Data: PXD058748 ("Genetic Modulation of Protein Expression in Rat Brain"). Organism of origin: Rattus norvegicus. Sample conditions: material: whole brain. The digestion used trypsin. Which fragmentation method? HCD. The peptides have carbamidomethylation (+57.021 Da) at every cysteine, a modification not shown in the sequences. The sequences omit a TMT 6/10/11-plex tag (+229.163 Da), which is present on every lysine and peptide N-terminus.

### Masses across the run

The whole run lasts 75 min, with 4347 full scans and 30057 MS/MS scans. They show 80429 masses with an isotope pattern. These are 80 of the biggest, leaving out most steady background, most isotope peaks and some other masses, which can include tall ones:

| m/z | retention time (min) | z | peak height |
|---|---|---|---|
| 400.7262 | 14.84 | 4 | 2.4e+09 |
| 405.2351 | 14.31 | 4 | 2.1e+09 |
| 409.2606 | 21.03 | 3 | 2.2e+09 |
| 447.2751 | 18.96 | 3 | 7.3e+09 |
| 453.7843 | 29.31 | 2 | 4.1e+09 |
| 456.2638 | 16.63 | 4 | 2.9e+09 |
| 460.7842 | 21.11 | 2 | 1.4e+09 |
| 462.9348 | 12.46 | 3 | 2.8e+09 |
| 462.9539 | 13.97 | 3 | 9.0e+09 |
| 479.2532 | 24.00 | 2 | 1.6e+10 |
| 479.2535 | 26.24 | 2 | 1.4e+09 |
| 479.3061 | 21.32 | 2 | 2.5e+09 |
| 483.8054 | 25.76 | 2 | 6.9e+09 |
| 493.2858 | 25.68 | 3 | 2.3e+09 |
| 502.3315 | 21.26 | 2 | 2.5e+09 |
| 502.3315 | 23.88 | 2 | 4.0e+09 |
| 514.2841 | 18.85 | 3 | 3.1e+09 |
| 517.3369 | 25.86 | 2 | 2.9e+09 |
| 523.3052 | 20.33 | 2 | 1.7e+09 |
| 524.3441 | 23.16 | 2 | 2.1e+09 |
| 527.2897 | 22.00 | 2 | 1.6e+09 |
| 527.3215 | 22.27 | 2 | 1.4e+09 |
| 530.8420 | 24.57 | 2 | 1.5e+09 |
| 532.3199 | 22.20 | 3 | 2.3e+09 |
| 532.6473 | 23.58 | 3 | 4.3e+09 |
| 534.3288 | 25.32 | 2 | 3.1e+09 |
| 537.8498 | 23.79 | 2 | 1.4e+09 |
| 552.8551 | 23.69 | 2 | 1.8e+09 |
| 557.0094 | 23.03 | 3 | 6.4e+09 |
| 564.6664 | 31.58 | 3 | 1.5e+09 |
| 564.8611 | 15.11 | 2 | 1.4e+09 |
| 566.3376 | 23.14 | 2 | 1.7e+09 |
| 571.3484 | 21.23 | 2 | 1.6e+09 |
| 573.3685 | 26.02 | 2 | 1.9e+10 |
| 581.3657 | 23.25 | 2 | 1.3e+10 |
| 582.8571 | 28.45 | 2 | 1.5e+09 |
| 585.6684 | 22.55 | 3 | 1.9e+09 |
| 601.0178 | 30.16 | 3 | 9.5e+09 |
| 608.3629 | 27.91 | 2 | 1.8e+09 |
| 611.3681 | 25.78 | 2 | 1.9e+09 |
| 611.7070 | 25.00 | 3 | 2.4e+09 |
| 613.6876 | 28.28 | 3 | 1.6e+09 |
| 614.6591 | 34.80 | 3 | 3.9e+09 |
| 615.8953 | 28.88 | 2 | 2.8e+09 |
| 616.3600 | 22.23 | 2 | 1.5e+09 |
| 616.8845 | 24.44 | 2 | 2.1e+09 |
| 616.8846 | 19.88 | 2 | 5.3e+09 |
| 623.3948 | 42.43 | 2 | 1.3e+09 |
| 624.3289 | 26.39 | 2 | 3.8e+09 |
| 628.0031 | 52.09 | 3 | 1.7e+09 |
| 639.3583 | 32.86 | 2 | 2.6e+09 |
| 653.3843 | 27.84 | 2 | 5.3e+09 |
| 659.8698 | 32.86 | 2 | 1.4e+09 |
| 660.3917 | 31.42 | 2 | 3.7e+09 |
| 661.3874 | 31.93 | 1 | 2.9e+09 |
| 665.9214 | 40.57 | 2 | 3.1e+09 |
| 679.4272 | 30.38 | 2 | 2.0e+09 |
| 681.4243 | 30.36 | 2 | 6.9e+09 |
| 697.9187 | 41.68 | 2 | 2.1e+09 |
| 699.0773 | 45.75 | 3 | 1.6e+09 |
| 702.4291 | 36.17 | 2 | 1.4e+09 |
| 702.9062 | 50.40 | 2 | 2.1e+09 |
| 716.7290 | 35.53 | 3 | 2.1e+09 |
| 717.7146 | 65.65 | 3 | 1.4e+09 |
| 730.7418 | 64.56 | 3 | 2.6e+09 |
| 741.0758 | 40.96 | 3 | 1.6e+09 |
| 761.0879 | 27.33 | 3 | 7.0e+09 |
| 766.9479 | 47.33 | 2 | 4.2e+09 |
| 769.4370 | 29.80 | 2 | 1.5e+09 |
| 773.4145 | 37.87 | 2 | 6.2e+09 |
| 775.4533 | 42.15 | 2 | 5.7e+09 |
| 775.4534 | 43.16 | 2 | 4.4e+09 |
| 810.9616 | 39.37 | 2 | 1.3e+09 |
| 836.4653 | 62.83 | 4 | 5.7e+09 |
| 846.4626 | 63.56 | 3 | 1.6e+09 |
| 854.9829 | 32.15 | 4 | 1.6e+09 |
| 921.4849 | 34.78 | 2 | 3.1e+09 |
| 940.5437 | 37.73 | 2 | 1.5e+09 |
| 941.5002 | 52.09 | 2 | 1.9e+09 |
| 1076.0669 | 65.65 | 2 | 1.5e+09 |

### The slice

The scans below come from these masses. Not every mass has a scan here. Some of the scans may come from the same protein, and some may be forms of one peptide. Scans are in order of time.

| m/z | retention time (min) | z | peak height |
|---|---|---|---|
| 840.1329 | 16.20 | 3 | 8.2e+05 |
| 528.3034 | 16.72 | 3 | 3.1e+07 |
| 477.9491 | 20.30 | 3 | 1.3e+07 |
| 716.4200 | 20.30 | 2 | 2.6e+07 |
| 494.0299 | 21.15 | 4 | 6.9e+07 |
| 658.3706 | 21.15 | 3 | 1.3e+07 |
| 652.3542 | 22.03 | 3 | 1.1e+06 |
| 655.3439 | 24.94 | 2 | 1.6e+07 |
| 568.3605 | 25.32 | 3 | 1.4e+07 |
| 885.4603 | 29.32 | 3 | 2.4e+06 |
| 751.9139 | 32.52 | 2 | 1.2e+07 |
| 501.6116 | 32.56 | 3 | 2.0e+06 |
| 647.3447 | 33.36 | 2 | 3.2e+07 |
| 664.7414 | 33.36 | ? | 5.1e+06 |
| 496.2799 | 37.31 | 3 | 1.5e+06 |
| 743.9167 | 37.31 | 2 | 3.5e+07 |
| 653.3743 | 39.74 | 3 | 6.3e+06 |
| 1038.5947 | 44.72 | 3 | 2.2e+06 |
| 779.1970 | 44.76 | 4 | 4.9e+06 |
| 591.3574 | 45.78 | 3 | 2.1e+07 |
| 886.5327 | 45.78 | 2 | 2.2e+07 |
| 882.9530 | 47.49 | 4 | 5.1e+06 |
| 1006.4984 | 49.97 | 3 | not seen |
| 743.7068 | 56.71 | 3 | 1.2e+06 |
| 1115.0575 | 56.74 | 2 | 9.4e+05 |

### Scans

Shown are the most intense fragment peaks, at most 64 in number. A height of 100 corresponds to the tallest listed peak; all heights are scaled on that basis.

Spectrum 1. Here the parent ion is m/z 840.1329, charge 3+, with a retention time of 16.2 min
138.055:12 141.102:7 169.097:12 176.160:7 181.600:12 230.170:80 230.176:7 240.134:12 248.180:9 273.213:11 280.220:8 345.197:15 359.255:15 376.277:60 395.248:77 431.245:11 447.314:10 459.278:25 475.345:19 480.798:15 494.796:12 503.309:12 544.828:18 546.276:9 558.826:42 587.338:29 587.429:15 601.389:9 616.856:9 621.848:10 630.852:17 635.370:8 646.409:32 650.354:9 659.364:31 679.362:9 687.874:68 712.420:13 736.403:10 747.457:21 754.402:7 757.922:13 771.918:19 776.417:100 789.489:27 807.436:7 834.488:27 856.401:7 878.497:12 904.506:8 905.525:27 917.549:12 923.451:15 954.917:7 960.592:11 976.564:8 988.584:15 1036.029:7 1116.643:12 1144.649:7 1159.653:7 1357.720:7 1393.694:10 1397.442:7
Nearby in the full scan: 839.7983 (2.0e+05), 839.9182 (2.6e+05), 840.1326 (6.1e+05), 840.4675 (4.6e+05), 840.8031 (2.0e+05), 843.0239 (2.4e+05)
Ion assignments:
| m/z | ion |
|---|---|
| 376.277 | y1 +K |
| 475.345 | y2 +V |
| 646.409 | y4 +GN |
| 747.457 | y5 +T |
| 834.488 | y6 +S |
| 905.525 | y7 +A |
| 976.564 | y8 +A |
| 1144.649 | y10 +PA |
| 587.429 | b1 +K |
| 789.489 | b3 +SD |
| 395.248 | b3++ |
| 917.549 | b4 +Q |
| 459.278 | b4++ |
| 988.584 | b5 +A |
| 494.796 | b5++ |
| 1116.643 | b6 +Q |
| 558.826 | b6++ |
| 587.338 | b7++ +G |
| 630.852 | b8++ +S |
| 659.364 | b9++ +G |
| 687.874 | b10++ +G |
| 736.403 | b11++ +P |
| 771.918 | b12++ +A |
| 807.436 | b13++ +A |
| 621.848 | b8-H2O++ |
| 650.354 | b9-H2O++ |
| 1357.720 | b10-NH3 |
| 679.362 | b10-NH3++ |
| 960.592 | a5 |
| 141.102 | int(PA-CO) |
| 169.097 | int(PA) |
| 240.134 | int(PAA) |
| 230.170 | cleaved tag |
Proposed peptides:
1. KSDQAQGSGGPAAASTGNVK | 99%

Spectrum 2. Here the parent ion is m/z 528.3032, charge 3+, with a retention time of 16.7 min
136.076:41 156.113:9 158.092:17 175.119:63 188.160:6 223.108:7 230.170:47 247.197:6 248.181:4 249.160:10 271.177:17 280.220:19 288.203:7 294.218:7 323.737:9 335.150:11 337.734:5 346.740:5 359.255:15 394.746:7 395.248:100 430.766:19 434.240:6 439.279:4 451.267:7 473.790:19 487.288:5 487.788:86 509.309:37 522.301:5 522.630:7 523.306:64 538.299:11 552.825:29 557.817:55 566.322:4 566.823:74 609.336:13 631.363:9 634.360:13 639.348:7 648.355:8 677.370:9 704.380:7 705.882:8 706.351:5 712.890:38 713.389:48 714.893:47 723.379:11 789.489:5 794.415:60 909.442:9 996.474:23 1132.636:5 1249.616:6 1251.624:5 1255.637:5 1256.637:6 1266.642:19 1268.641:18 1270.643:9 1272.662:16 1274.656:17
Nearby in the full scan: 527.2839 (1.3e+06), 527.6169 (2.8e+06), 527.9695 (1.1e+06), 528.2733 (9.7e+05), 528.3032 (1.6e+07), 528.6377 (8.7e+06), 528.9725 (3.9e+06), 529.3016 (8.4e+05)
Ion assignments:
| m/z | ion |
|---|---|
| 175.119 | y1 +R |
| 288.203 | y2 +L |
| 451.267 | y3 +Y |
| 538.299 | y4 +S |
| 609.336 | y5 +A |
| 723.379 | y6 +N |
| 794.415 | y7 +A |
| 909.442 | y8 +D |
| 996.474 | y9 +S |
| 294.218 | b1++ +K |
| 337.734 | b2++ +S |
| 789.489 | b3 +D |
| 395.248 | b3++ |
| 430.766 | b4++ +A |
| 487.788 | b5++ +N |
| 523.306 | b6++ +A |
| 1132.636 | b7 +S |
| 566.823 | b7++ |
| 648.355 | b8++ +Y |
| 158.092 | y1-NH3 |
| 271.177 | y2-NH3 |
| 434.240 | y3-NH3 |
| 706.351 | y6-NH3 |
| 557.817 | b7-H2O++ |
| 639.348 | b8-H2O++ |
| 522.301 | parent-H2O+++ |
| 522.630 | parent-NH3+++ |
| 136.076 | imm. Y |
| 230.170 | cleaved tag |
Proposed peptides:
1. KSDANASYLR | 99%

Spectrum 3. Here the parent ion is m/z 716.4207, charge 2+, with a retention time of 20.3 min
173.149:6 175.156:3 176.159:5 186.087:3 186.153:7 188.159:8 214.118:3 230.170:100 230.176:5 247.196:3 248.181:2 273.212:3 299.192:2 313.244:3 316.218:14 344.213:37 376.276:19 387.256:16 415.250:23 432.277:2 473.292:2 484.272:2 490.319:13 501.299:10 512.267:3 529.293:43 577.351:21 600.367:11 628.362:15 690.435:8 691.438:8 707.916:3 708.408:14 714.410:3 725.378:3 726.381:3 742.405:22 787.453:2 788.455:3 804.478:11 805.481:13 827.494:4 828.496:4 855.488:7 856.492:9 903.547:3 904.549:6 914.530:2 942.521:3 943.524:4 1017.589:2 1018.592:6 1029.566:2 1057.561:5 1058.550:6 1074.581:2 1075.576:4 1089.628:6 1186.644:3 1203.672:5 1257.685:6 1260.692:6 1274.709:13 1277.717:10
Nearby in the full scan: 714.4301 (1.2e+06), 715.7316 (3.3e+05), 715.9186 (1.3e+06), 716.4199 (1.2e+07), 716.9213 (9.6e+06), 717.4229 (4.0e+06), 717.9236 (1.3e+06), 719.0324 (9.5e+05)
Ion assignments:
| m/z | ion |
|---|---|
| 376.276 | y1 +K |
| 490.319 | y2 +N |
| 577.351 | y3 +S |
| 690.435 | y4 +L |
| 804.478 | y5 +N |
| 903.547 | y6 +V |
| 1017.589 | y7 +N |
| 344.213 | b1 +N |
| 415.250 | b2 +A |
| 529.293 | b3 +N |
| 628.362 | b4 +V |
| 742.405 | b5 +N |
| 855.488 | b6 +L |
| 942.521 | b7 +S |
| 473.292 | y2-NH3 |
| 787.453 | y5-NH3 |
| 512.267 | b3-NH3 |
| 725.378 | b5-NH3 |
| 316.218 | a1 |
| 387.256 | a2 |
| 501.299 | a3 |
| 600.367 | a4 |
| 714.410 | a5 |
| 827.494 | a6 |
| 914.530 | a7 |
| 186.087 | int(AN) |
| 214.118 | int(NV) |
| 230.170 | cleaved tag |
Proposed peptides:
1. NANVNLSNK | 99%

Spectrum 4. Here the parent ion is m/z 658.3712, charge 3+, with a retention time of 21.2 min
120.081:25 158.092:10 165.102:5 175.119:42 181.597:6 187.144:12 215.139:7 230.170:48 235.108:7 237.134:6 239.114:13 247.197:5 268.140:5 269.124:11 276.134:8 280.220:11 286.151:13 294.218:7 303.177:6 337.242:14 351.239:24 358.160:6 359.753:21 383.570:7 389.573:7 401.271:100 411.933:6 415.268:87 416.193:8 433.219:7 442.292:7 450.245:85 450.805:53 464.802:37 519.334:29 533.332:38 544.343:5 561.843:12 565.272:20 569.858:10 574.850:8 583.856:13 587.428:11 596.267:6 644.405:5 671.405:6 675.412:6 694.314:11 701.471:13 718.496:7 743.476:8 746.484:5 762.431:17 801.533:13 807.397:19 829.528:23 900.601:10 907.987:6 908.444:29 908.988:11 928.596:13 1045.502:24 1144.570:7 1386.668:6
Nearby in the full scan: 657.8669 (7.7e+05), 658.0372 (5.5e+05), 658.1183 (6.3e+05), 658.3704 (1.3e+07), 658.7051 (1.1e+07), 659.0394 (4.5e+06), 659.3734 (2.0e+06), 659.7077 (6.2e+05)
Ion assignments:
| m/z | ion |
|---|---|
| 175.119 | y1 +R |
| 303.177 | y2 +Q |
| 450.245 | y3 +F |
| 565.272 | y4 +D |
| 694.314 | y5 +E |
| 807.397 | y6 +L |
| 908.444 | y7 +T |
| 1045.502 | y8 +H |
| 1144.570 | y9 +V |
| 1386.668 | y11 +NQ |
| 587.428 | b1 +K |
| 294.218 | b1++ |
| 701.471 | b2 +N |
| 351.239 | b2++ |
| 829.528 | b3 +Q |
| 415.268 | b3++ |
| 928.596 | b4 +V |
| 464.802 | b4++ |
| 533.332 | b5++ +H |
| 583.856 | b6++ +T |
| 762.431 | b9++ +LED |
| 158.092 | y1-NH3 |
| 286.151 | y2-NH3 |
| 433.219 | y3-NH3 |
| 574.850 | b6-H2O++ |
| 801.533 | a3 |
| 900.601 | a4 |
| 187.144 | int(TL-CO) |
| 215.139 | int(TL) |
| 237.134 | int(VH) |
| 239.114 | int(HT) |
| 276.134 | int(FQ) |
| 358.160 | int(LED) |
| 120.081 | imm. F |
| 230.170 | cleaved tag |
Proposed peptides:
1. KNQVHTLEDFQR | 99%

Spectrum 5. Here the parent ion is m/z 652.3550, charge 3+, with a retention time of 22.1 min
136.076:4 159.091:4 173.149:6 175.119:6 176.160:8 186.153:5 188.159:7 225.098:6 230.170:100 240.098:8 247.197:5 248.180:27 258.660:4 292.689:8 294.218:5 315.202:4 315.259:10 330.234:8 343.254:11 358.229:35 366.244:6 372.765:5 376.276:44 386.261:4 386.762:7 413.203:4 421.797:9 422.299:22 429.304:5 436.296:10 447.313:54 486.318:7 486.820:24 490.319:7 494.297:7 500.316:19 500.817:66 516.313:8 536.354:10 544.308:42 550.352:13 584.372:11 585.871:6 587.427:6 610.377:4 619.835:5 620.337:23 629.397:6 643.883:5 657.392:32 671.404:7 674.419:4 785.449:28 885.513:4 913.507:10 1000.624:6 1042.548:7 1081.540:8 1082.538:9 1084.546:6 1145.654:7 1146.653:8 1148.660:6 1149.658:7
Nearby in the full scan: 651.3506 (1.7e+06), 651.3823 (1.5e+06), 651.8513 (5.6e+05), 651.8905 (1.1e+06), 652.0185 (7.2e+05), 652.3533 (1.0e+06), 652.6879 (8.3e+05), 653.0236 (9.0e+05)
Ion assignments:
| m/z | ion |
|---|---|
| 376.276 | y1 +K |
| 447.313 | y2 +A |
| 584.372 | y3 +H |
| 292.689 | y3++ |
| 671.404 | y4 +S |
| 358.229 | b1 +Q |
| 544.308 | b2 +W |
| 657.392 | b3 +L |
| 785.449 | b4 +Q |
| 913.507 | b5 +Q |
| 1042.548 | b6 +E |
| 429.304 | y2-H2O |
| 330.234 | a1 |
| 516.313 | a2 |
| 629.397 | a3 |
| 885.513 | a5 |
| 159.091 | imm. W |
| 230.170 | cleaved tag |
Proposed peptides:
1. QWLQQEQNSHAK | 99%

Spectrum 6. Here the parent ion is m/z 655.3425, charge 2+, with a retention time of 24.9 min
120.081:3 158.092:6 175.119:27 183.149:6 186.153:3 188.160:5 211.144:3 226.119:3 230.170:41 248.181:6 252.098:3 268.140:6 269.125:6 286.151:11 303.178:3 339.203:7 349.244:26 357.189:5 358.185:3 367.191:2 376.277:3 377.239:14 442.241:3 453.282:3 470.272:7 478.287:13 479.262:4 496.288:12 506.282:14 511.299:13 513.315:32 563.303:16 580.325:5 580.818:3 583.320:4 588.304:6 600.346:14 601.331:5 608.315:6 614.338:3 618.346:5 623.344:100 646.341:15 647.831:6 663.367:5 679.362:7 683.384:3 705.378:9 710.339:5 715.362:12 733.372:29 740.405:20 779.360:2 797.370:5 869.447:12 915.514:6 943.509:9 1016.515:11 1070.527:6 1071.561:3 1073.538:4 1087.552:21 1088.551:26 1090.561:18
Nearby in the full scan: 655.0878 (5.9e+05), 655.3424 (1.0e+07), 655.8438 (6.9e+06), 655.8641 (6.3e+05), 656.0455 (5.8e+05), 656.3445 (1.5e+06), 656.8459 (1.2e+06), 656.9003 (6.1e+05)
Ion assignments:
| m/z | ion |
|---|---|
| 175.119 | y1 +R |
| 303.178 | y2 +Q |
| 513.315 | y4 +PL |
| 600.346 | y5 +S |
| 377.239 | b1 +F |
| 506.282 | b2 +E |
| 563.303 | b3 +G |
| 710.339 | b4 +M[Oxidation] |
| 797.370 | b5 +S |
| 158.092 | y1-NH3 |
| 286.151 | y2-NH3 |
| 496.288 | y4-NH3 |
| 583.320 | y5-NH3 |
| 683.384 | y6-CH4SO |
| 740.405 | y7-CH4SO |
| 869.447 | y8-CH4SO |
| 733.372 | b5-CH4SO |
| 779.360 | b5-H2O |
| 943.509 | b7-CH4SO |
| 1071.561 | b8-CH4SO |
| 349.244 | a1 |
| 478.287 | a2 |
| 623.344 | parent-CH4SO++ |
| 646.341 | parent-H2O++ |
| 339.203 | int(PLQ) |
| 120.081 | imm. F |
| 230.170 | cleaved tag |
Proposed peptides:
1. FEGM[Oxidation]SPLQR | 99%

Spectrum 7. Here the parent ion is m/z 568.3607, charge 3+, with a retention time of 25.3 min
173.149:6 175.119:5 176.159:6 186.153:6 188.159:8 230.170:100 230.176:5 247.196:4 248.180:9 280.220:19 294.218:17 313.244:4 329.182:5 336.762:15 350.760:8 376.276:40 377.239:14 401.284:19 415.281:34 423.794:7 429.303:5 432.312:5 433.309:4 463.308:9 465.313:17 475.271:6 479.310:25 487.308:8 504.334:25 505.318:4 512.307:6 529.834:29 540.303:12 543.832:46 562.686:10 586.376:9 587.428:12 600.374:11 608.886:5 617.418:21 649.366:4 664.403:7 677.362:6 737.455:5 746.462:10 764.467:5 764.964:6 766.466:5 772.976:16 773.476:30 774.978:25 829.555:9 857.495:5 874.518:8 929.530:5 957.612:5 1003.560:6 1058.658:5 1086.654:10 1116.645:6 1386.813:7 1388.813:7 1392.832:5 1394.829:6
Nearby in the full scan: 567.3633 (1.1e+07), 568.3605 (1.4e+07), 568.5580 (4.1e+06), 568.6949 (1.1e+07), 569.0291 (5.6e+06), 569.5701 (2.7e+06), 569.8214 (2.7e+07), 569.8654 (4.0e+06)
Ion assignments:
| m/z | ion |
|---|---|
| 376.276 | y1 +K |
| 504.334 | y2 +Q |
| 617.418 | y3 +L |
| 746.462 | y4 +E |
| 874.518 | y5 +Q |
| 1003.560 | y6 +E |
| 1116.645 | y7 +L |
| 587.428 | b1 +K |
| 294.218 | b1++ |
| 350.760 | b2++ +L |
| 829.555 | b3 +E |
| 415.281 | b3++ |
| 957.612 | b4 +Q |
| 479.310 | b4++ |
| 1086.654 | b5 +E |
| 543.832 | b5++ |
| 600.374 | b6++ +L |
| 664.403 | b7++ +Q |
| 487.308 | y2-NH3 |
| 857.495 | y5-NH3 |
| 1058.658 | a5 |
| 562.686 | parent-NH3+++ |
| 230.170 | cleaved tag |
Proposed peptides:
1. KLEQELQK | 99%

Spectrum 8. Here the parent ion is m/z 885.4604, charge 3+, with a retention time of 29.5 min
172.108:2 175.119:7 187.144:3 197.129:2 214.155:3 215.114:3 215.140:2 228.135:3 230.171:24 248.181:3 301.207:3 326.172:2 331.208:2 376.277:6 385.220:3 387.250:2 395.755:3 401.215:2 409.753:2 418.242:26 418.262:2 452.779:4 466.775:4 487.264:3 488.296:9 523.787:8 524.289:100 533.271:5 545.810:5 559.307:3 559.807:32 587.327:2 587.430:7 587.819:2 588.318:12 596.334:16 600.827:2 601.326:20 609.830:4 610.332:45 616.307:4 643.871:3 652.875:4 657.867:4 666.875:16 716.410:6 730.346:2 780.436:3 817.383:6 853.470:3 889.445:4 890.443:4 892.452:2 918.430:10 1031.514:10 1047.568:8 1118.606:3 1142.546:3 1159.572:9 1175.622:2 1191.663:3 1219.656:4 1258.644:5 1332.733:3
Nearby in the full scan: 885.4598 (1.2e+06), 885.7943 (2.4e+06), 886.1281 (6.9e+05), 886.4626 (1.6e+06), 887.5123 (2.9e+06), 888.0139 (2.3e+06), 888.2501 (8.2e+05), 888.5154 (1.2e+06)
Ion assignments:
| m/z | ion |
|---|---|
| 175.119 | y1 +R |
| 331.208 | y3 +VG |
| 418.242 | y4 +S |
| 533.271 | y5 +D |
| 587.430 | b1 +K |
| 409.753 | b3++ +AC |
| 466.775 | b4++ +N |
| 1047.568 | b5 +D |
| 524.289 | b5++ |
| 1118.606 | b6 +A |
| 559.807 | b6++ |
| 1219.656 | b7 +T |
| 610.332 | b7++ |
| 1332.733 | b8 +L |
| 666.875 | b8++ |
| 716.410 | b9++ +V |
| 780.436 | b10++ +Q |
| 215.114 | y2-NH3 |
| 401.215 | y4-NH3 |
| 616.307 | y6-CH4SO |
| 730.346 | y7-CH4SO |
| 817.383 | y8-CH4SO |
| 918.430 | y9-CH4SO |
| 1031.514 | y10-CH4SO |
| 1159.572 | y11-CH4SO |
| 1258.644 | y12-CH4SO |
| 601.326 | b7-H2O++ |
| 657.867 | b8-H2O++ |
| 1191.663 | a7 |
| 187.144 | int(TL-CO) |
| 197.129 | int(TL-H2O) |
| 215.140 | int(TL) |
| 228.135 | int(VQ) |
| 230.171 | cleaved tag |
Proposed peptides:
1. KACNDATLVQITSNM[Oxidation]DSVGR | 99%

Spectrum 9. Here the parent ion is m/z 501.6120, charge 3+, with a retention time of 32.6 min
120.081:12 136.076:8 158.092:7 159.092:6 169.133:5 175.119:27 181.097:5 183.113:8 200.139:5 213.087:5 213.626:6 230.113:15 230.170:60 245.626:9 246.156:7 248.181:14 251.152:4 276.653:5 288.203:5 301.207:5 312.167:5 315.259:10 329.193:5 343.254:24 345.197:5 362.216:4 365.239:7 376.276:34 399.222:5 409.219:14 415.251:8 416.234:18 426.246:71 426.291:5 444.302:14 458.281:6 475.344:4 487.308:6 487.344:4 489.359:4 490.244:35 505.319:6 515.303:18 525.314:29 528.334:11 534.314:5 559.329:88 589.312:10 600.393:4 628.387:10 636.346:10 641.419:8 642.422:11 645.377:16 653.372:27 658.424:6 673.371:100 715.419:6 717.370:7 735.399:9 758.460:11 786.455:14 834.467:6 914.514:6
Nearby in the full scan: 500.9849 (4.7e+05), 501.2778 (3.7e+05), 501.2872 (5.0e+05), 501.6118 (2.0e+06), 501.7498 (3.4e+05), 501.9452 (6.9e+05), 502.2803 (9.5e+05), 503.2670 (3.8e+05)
Ion assignments:
| m/z | ion |
|---|---|
| 175.119 | y1 +R |
| 246.156 | y2 +A |
| 490.244 | y4 +PM[Oxidation] |
| 245.626 | y4++ |
| 589.312 | y5 +V |
| 717.370 | y6 +Q |
| 343.254 | b1 +L |
| 444.302 | b2 +T |
| 559.329 | b3 +D |
| 673.371 | b4 +N |
| 786.455 | b5 +I |
| 914.514 | b6 +Q |
| 158.092 | y1-NH3 |
| 329.193 | y3-CH4SO |
| 426.246 | y4-CH4SO |
| 213.626 | y4-CH4SO++ |
| 525.314 | y5-CH4SO |
| 653.372 | y6-CH4SO |
| 426.291 | b2-H2O |
| 315.259 | a1 |
| 645.377 | a4 |
| 758.460 | a5 |
| 230.170 | cleaved tag |
Proposed peptides:
1. LTDNIQVPM[Oxidation]AR | 99%

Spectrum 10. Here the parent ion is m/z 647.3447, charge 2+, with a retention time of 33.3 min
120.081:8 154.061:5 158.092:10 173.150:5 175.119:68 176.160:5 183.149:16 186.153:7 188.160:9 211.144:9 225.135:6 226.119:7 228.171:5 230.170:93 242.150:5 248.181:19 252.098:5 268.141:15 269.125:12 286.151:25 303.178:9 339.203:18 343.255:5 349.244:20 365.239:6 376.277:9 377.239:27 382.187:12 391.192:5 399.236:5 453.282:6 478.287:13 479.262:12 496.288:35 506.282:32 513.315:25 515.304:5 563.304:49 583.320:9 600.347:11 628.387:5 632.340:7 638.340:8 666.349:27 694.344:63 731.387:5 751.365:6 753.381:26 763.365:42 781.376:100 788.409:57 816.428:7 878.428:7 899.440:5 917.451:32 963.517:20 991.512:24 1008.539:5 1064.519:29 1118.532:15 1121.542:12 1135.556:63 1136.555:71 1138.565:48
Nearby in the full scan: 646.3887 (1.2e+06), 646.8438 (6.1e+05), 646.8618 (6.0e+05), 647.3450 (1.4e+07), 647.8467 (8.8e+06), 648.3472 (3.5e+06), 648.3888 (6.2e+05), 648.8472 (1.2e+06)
Against scan 6, this peptide measures about 16.00 Da lighter. The peaks in common include scan 6's b1, b2, b3, y1, y2, y4 and y5. Shifted by that mass: scan 6's b4 to 694.344, b5 to 781.376.
Ion assignments:
| m/z | ion |
|---|---|
| 175.119 | y1 +R |
| 303.178 | y2 +Q |
| 513.315 | y4 +PL |
| 600.347 | y5 +S |
| 731.387 | y6 +M |
| 788.409 | y7 +G |
| 917.451 | y8 +E |
| 377.239 | b1 +F |
| 506.282 | b2 +E |
| 563.304 | b3 +G |
| 694.344 | b4 +M |
| 781.376 | b5 +S |
| 878.428 | b6 +P |
| 991.512 | b7 +L |
| 158.092 | y1-NH3 |
| 286.151 | y2-NH3 |
| 399.236 | y3-NH3 |
| 496.288 | y4-NH3 |
| 583.320 | y5-NH3 |
| 899.440 | y8-H2O |
| 763.365 | b5-H2O |
| 349.244 | a1 |
| 478.287 | a2 |
| 666.349 | a4 |
| 753.381 | a5 |
| 963.517 | a7 |
| 638.340 | parent-H2O++ |
| 183.149 | int(PL-CO) |
| 211.144 | int(PL) |
| 242.150 | int(LQ) |
| 339.203 | int(PLQ) |
| 120.081 | imm. F |
| 230.170 | cleaved tag |
Proposed peptides:
1. FEGMSPLQR | 99%

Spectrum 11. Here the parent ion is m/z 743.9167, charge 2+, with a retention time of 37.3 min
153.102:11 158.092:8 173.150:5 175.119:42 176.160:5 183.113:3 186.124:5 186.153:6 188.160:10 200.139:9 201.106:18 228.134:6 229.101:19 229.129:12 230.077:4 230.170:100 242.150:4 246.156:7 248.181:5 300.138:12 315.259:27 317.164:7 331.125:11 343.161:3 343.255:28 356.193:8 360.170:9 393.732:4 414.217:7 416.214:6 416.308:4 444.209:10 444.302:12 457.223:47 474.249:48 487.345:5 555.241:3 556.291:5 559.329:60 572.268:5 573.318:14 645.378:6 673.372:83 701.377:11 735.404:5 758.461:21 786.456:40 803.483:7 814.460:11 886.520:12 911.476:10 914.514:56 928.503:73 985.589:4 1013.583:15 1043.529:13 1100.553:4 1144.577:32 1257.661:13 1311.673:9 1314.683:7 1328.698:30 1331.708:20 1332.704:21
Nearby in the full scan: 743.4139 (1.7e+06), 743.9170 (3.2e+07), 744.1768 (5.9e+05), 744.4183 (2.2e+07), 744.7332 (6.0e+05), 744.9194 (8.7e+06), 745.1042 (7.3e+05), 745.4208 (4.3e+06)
Relative to scan 9, the neutral mass is about 16.00 Da lighter. The peaks in common include scan 9's b1, b2, b3, b4, b5, b6, y1 and y2. Shifted by that mass: scan 9's y4 to 474.249, y5 to 573.318, y6 to 701.377.
Ion assignments:
| m/z | ion |
|---|---|
| 175.119 | y1 +R |
| 246.156 | y2 +A |
| 474.249 | y4 +PM |
| 573.318 | y5 +V |
| 701.377 | y6 +Q |
| 814.460 | y7 +I |
| 928.503 | y8 +N |
| 1043.529 | y9 +D |
| 1144.577 | y10 +T |
| 343.255 | b1 +L |
| 444.302 | b2 +T |
| 559.329 | b3 +D |
| 673.372 | b4 +N |
| 786.456 | b5 +I |
| 914.514 | b6 +Q |
| 1013.583 | b7 +V |
| 158.092 | y1-NH3 |
| 229.129 | y2-NH3 |
| 360.170 | y3-NH3 |
| 457.223 | y4-NH3 |
| 556.291 | y5-NH3 |
| 911.476 | y8-NH3 |
| 315.259 | a1 |
| 416.308 | a2 |
| 645.378 | a4 |
| 758.461 | a5 |
| 886.520 | a6 |
| 985.589 | a7 |
| 735.404 | parent-NH3++ |
| 200.139 | int(NI-CO) |
| 201.106 | int(PM-CO) |
| 228.134 | int(NI) |
| 229.101 | int(PM) |
| 230.077 | int(DN) |
| 242.150 | int(IQ) |
| 300.138 | int(PMA) |
| 331.125 | int(TDN) |
| 343.161 | int(DNI) |
| 356.193 | int(NIQ) |
| 444.209 | int(TDNI) |
| 230.170 | cleaved tag |
Proposed peptides:
1. LTDNIQVPMAR | 99%

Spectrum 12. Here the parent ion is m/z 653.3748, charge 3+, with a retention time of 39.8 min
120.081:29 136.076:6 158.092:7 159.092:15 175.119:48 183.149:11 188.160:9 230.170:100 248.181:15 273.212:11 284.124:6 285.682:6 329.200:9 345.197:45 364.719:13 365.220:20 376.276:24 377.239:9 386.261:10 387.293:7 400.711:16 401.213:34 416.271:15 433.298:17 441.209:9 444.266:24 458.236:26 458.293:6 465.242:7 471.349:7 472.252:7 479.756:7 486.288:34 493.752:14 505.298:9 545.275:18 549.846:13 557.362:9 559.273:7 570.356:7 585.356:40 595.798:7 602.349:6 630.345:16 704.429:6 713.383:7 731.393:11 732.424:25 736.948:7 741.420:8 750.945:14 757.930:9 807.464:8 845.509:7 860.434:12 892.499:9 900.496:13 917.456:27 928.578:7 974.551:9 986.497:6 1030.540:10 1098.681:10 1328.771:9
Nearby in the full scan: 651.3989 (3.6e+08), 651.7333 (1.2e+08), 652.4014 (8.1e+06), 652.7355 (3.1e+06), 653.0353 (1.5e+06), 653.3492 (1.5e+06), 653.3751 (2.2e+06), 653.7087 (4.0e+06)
Ion assignments:
| m/z | ion |
|---|---|
| 175.119 | y1 +R |
| 458.236 | y4 +PAD |
| 928.578 | y6 +LK |
| 1098.681 | y8 +GI |
| 549.846 | y8++ |
| 1328.771 | y10 +TE |
| 757.930 | y11++ +W |
| 807.464 | y12++ +V |
| 345.197 | b1 +D |
| 444.266 | b2 +V |
| 630.345 | b3 +W |
| 731.393 | b4 +T |
| 860.434 | b5 +E |
| 917.456 | b6 +G |
| 1030.540 | b7 +I |
| 750.945 | b9++ +LK |
| 892.499 | b12++ +PAD |
| 158.092 | y1-NH3 |
| 441.209 | y4-NH3 |
| 713.383 | b4-H2O |
| 416.271 | a2 |
| 602.349 | a3 |
| 284.124 | int(PAD) |
| 159.092 | imm. W |
| 230.170 | cleaved tag |
Proposed peptides:
1. DVWTEGILKPADR | 99%

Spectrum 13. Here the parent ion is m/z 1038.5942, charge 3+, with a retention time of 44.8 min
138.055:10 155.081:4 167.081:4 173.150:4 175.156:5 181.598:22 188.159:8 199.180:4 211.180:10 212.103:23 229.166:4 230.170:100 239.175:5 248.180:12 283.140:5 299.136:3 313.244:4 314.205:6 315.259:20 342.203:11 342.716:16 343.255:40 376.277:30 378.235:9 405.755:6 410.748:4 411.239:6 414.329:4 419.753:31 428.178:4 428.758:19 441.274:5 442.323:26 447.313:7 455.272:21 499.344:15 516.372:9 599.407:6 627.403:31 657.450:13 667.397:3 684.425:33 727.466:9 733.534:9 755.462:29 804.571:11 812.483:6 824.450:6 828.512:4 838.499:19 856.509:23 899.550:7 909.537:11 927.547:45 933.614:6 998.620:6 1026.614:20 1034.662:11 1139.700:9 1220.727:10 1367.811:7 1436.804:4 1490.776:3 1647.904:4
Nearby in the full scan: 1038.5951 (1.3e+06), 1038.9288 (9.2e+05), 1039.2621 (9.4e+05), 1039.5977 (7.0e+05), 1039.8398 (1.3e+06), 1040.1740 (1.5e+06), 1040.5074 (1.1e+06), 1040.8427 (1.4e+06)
Ion assignments:
| m/z | ion |
|---|---|
| 376.277 | y1 +K |
| 733.534 | y2 +K |
| 804.571 | y3 +A |
| 933.614 | y4 +E |
| 1034.662 | y5 +T |
| 1220.727 | y7 +GE |
| 1436.804 | y9 +SE |
| 1647.904 | y11 +PN |
| 824.450 | y11++ |
| 343.255 | b1 +L |
| 442.323 | b2 +V |
| 499.344 | b3 +G |
| 627.403 | b4 +Q |
| 684.425 | b5 +G |
| 755.462 | b6 +A |
| 856.509 | b7 +T |
| 927.547 | b8 +A |
| 1026.614 | b9 +V |
| 1139.700 | b10 +L |
| 1367.811 | b12 +LD |
| 667.397 | b5-NH3 |
| 838.499 | b7-H2O |
| 909.537 | b8-H2O |
| 315.259 | a1 |
| 414.329 | a2 |
| 599.407 | a4 |
| 727.466 | a6 |
| 828.512 | a7 |
| 899.550 | a8 |
| 998.620 | a9 |
| 212.103 | int(PN) |
| 299.136 | int(PNS) |
| 342.203 | int(LLD) |
| 428.178 | int(PNSE) |
| 441.274 | int(VLLD) |
| 230.170 | cleaved tag |
Proposed peptides:
1. LVGQGATAVLLDVPNSEGETEAKK | 99%

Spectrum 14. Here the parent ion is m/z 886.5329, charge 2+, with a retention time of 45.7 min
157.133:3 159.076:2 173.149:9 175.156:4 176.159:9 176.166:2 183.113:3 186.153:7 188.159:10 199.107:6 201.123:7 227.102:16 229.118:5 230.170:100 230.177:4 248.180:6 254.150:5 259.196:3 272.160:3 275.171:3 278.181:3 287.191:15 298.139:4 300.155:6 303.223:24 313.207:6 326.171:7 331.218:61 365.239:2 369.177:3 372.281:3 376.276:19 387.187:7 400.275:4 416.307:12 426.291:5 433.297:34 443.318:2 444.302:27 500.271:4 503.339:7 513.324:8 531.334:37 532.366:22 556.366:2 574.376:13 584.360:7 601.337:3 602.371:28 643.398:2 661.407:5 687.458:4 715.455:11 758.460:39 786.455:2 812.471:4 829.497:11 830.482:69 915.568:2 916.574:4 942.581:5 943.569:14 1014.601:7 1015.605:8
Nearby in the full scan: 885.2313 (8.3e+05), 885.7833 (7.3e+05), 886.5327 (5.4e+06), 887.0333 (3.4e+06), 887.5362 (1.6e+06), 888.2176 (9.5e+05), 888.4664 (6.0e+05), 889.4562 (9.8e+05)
Ion assignments:
| m/z | ion |
|---|---|
| 376.276 | y1 +K |
| 433.297 | y2 +G |
| 532.366 | y3 +V |
| 661.407 | y4 +E |
| 758.460 | y5 +P |
| 829.497 | y6 +A |
| 942.581 | y7 +L |
| 331.218 | b1 +T |
| 444.302 | b2 +I |
| 531.334 | b3 +S |
| 602.371 | b4 +A |
| 715.455 | b5 +L |
| 830.482 | b6 +D |
| 943.569 | b7 +L |
| 1014.601 | b8 +A |
| 643.398 | y4-H2O |
| 426.291 | b2-H2O |
| 513.324 | b3-H2O |
| 584.360 | b4-H2O |
| 812.471 | b6-H2O |
| 303.223 | a1 |
| 416.307 | a2 |
| 503.339 | a3 |
| 574.376 | a4 |
| 687.458 | a5 |
| 915.568 | a7 |
| 159.076 | int(SA) |
| 183.113 | int(IS-H2O) |
| 199.107 | int(PE-CO) |
| 201.123 | int(IS) |
| 227.102 | int(PE) |
| 229.118 | int(LD) |
| 254.150 | int(ISA-H2O) |
| 272.160 | int(ISA) |
| 298.139 | int(APE) |
| 300.155 | int(ALD) |
| 326.171 | int(PEV) |
| 387.187 | int(SALD) |
| 230.170 | cleaved tag |
| 1015.605 | b8 isotope |
Proposed peptides:
1. TISALDLAPEVGK | 99%

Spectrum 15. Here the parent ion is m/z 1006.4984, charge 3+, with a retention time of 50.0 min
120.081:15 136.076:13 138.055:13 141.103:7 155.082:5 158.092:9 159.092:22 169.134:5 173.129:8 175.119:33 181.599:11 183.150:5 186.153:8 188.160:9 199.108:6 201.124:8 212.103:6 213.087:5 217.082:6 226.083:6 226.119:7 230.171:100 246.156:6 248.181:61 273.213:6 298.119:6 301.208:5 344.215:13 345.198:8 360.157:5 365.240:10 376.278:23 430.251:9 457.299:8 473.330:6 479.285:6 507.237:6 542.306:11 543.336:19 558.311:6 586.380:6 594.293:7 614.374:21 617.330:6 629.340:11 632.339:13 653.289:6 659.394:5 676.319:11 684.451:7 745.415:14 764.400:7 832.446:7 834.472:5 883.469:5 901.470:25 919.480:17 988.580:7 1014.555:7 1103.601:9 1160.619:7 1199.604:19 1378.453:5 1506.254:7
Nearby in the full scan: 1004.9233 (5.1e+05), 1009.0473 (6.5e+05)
Ion assignments:
| m/z | ion |
|---|---|
| 175.119 | y1 +R |
| 246.156 | y2 +A |
| 542.306 | y5 +PAQ |
| 629.340 | y6 +S |
| 1199.604 | y12 |
| 301.208 | b1 +A |
| 430.251 | b2 +E |
| 543.336 | b3 +L |
| 614.374 | b4 +A |
| 745.415 | b5 +M |
| 832.446 | b6 +S |
| 919.480 | b7 +S |
| 1103.601 | b9 +LA |
| 1160.619 | b10 +G |
| 158.092 | y1-NH3 |
| 901.470 | b7-H2O |
| 1014.555 | b8-H2O |
| 273.213 | a1 |
| 586.380 | a4 |
| 159.092 | imm. W |
| 230.171 | cleaved tag |
Proposed peptides:
1. AELAMSSLAGWQNETPSGSLESPAQAR | 99%

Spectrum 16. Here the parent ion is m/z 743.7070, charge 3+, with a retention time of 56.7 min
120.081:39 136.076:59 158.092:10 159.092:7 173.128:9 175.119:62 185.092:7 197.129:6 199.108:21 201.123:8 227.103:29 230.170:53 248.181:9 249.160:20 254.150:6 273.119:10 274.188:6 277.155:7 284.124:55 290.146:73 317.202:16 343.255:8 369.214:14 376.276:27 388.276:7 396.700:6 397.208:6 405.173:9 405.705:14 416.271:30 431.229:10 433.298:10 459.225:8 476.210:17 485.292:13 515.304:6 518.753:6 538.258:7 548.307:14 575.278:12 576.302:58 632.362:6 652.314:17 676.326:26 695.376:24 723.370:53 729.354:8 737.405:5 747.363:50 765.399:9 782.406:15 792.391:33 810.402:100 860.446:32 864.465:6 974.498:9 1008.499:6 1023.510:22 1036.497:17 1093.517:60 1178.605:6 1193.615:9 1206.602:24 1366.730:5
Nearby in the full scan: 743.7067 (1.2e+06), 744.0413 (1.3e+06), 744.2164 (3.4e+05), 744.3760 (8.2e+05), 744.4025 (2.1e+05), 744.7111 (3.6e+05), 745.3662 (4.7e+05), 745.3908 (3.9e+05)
Ion assignments:
| m/z | ion |
|---|---|
| 175.119 | y1 +R |
| 290.146 | y2 +D |
| 405.173 | y3 +D |
| 476.210 | y4 +A |
| 575.278 | y5 +V |
| 676.326 | y6 +T |
| 747.363 | y7 +A |
| 860.446 | y8 +L |
| 1023.510 | y9 +Y |
| 1193.615 | y11 +GL |
| 317.202 | b1 +S |
| 416.271 | b2 +V |
| 576.302 | b3 +C |
| 723.370 | b4 +F |
| 810.402 | b5 +S |
| 1036.497 | b7 +PE |
| 1093.517 | b8 +G |
| 1206.602 | b9 +L |
| 158.092 | y1-NH3 |
| 273.119 | y2-NH3 |
| 729.354 | y7-H2O |
| 792.391 | b5-H2O |
| 388.276 | a2 |
| 548.307 | a3 |
| 695.376 | a4 |
| 782.406 | a5 |
| 1008.499 | a7 |
| 1178.605 | a9 |
| 173.128 | int(TV-CO) |
| 185.092 | int(SP) |
| 199.108 | int(PE-CO) |
| 201.123 | int(TV) |
| 227.103 | int(PE) |
| 249.160 | int(LY-CO) |
| 277.155 | int(LY) |
| 284.124 | int(PEG) |
| 397.208 | int(PEGL) |
| 120.081 | imm. F |
| 136.076 | imm. Y |
| 230.170 | cleaved tag |
Proposed peptides:
1. SVCFSPEGLYLATVADDR | 99%

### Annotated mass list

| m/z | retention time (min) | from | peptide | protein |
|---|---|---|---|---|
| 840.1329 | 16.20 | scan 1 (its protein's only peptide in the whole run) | KSDQAQGSGGPAAASTGNVK | Similar to regulatory factor X-associated protein (A6JVD9) (rests on one peptide) |
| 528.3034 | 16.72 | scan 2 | KSDANASYLR | Ank3 |
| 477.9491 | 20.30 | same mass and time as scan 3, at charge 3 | NANVNLSNK | Ank3 |
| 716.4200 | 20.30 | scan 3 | NANVNLSNK | Ank3 |
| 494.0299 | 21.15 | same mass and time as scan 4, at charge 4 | KNQVHTLEDFQR | Hsd17b10 |
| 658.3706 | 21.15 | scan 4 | KNQVHTLEDFQR | Hsd17b10 |
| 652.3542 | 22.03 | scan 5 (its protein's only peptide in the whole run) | QWLQQEQNSHAK | Hexd (rests on one peptide) |
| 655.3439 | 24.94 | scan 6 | FEGM[Oxidation]SPLQR | Bola1 |
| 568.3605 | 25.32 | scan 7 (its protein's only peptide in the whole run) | KLEQELQK | Tex2 (rests on one peptide) |
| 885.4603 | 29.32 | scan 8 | KACNDATLVQITSNM[Oxidation]DSVGR | Gnb4 |
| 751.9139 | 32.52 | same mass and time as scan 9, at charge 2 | LTDNIQVPM[Oxidation]AR | Ap3b2 |
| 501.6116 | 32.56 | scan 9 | LTDNIQVPM[Oxidation]AR | Ap3b2 |
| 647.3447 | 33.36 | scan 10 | FEGMSPLQR | Bola1 |
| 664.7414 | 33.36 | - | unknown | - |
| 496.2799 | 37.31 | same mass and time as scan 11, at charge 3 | LTDNIQVPMAR | Ap3b2 |
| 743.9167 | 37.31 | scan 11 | LTDNIQVPMAR | Ap3b2 |
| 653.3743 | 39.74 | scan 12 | DVWTEGILKPADR | Ank3 |
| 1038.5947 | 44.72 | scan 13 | LVGQGATAVLLDVPNSEGETEAKK | Hsd17b10 |
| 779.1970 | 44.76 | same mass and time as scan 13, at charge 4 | LVGQGATAVLLDVPNSEGETEAKK | Hsd17b10 |
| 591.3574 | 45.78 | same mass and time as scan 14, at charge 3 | TISALDLAPEVGK | Wdr54 |
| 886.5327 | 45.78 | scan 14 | TISALDLAPEVGK | Wdr54 |
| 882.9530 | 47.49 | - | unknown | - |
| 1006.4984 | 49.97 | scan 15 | AELAMSSLAGWQNETPSGSLESPAQAR | a variant or close relative of Ank3 |
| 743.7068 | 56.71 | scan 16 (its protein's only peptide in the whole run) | SVCFSPEGLYLATVADDR | Wsb2 (rests on one peptide) |
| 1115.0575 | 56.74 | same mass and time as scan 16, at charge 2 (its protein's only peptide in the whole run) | SVCFSPEGLYLATVADDR | Wsb2 (rests on one peptide) |

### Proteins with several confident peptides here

- Scans 2, 3, 12 and 15: 4 peptides of Ankyrin 3 (Ank3, A0ABK0M8U1) or of its close relatives.
- Scans 4 and 13: 2 peptides of 3-hydroxyacyl-CoA dehydrogenase type-2 (Hsd17b10, O70351). These scans cover residues 30-53 and 105-116 of its 261 residues.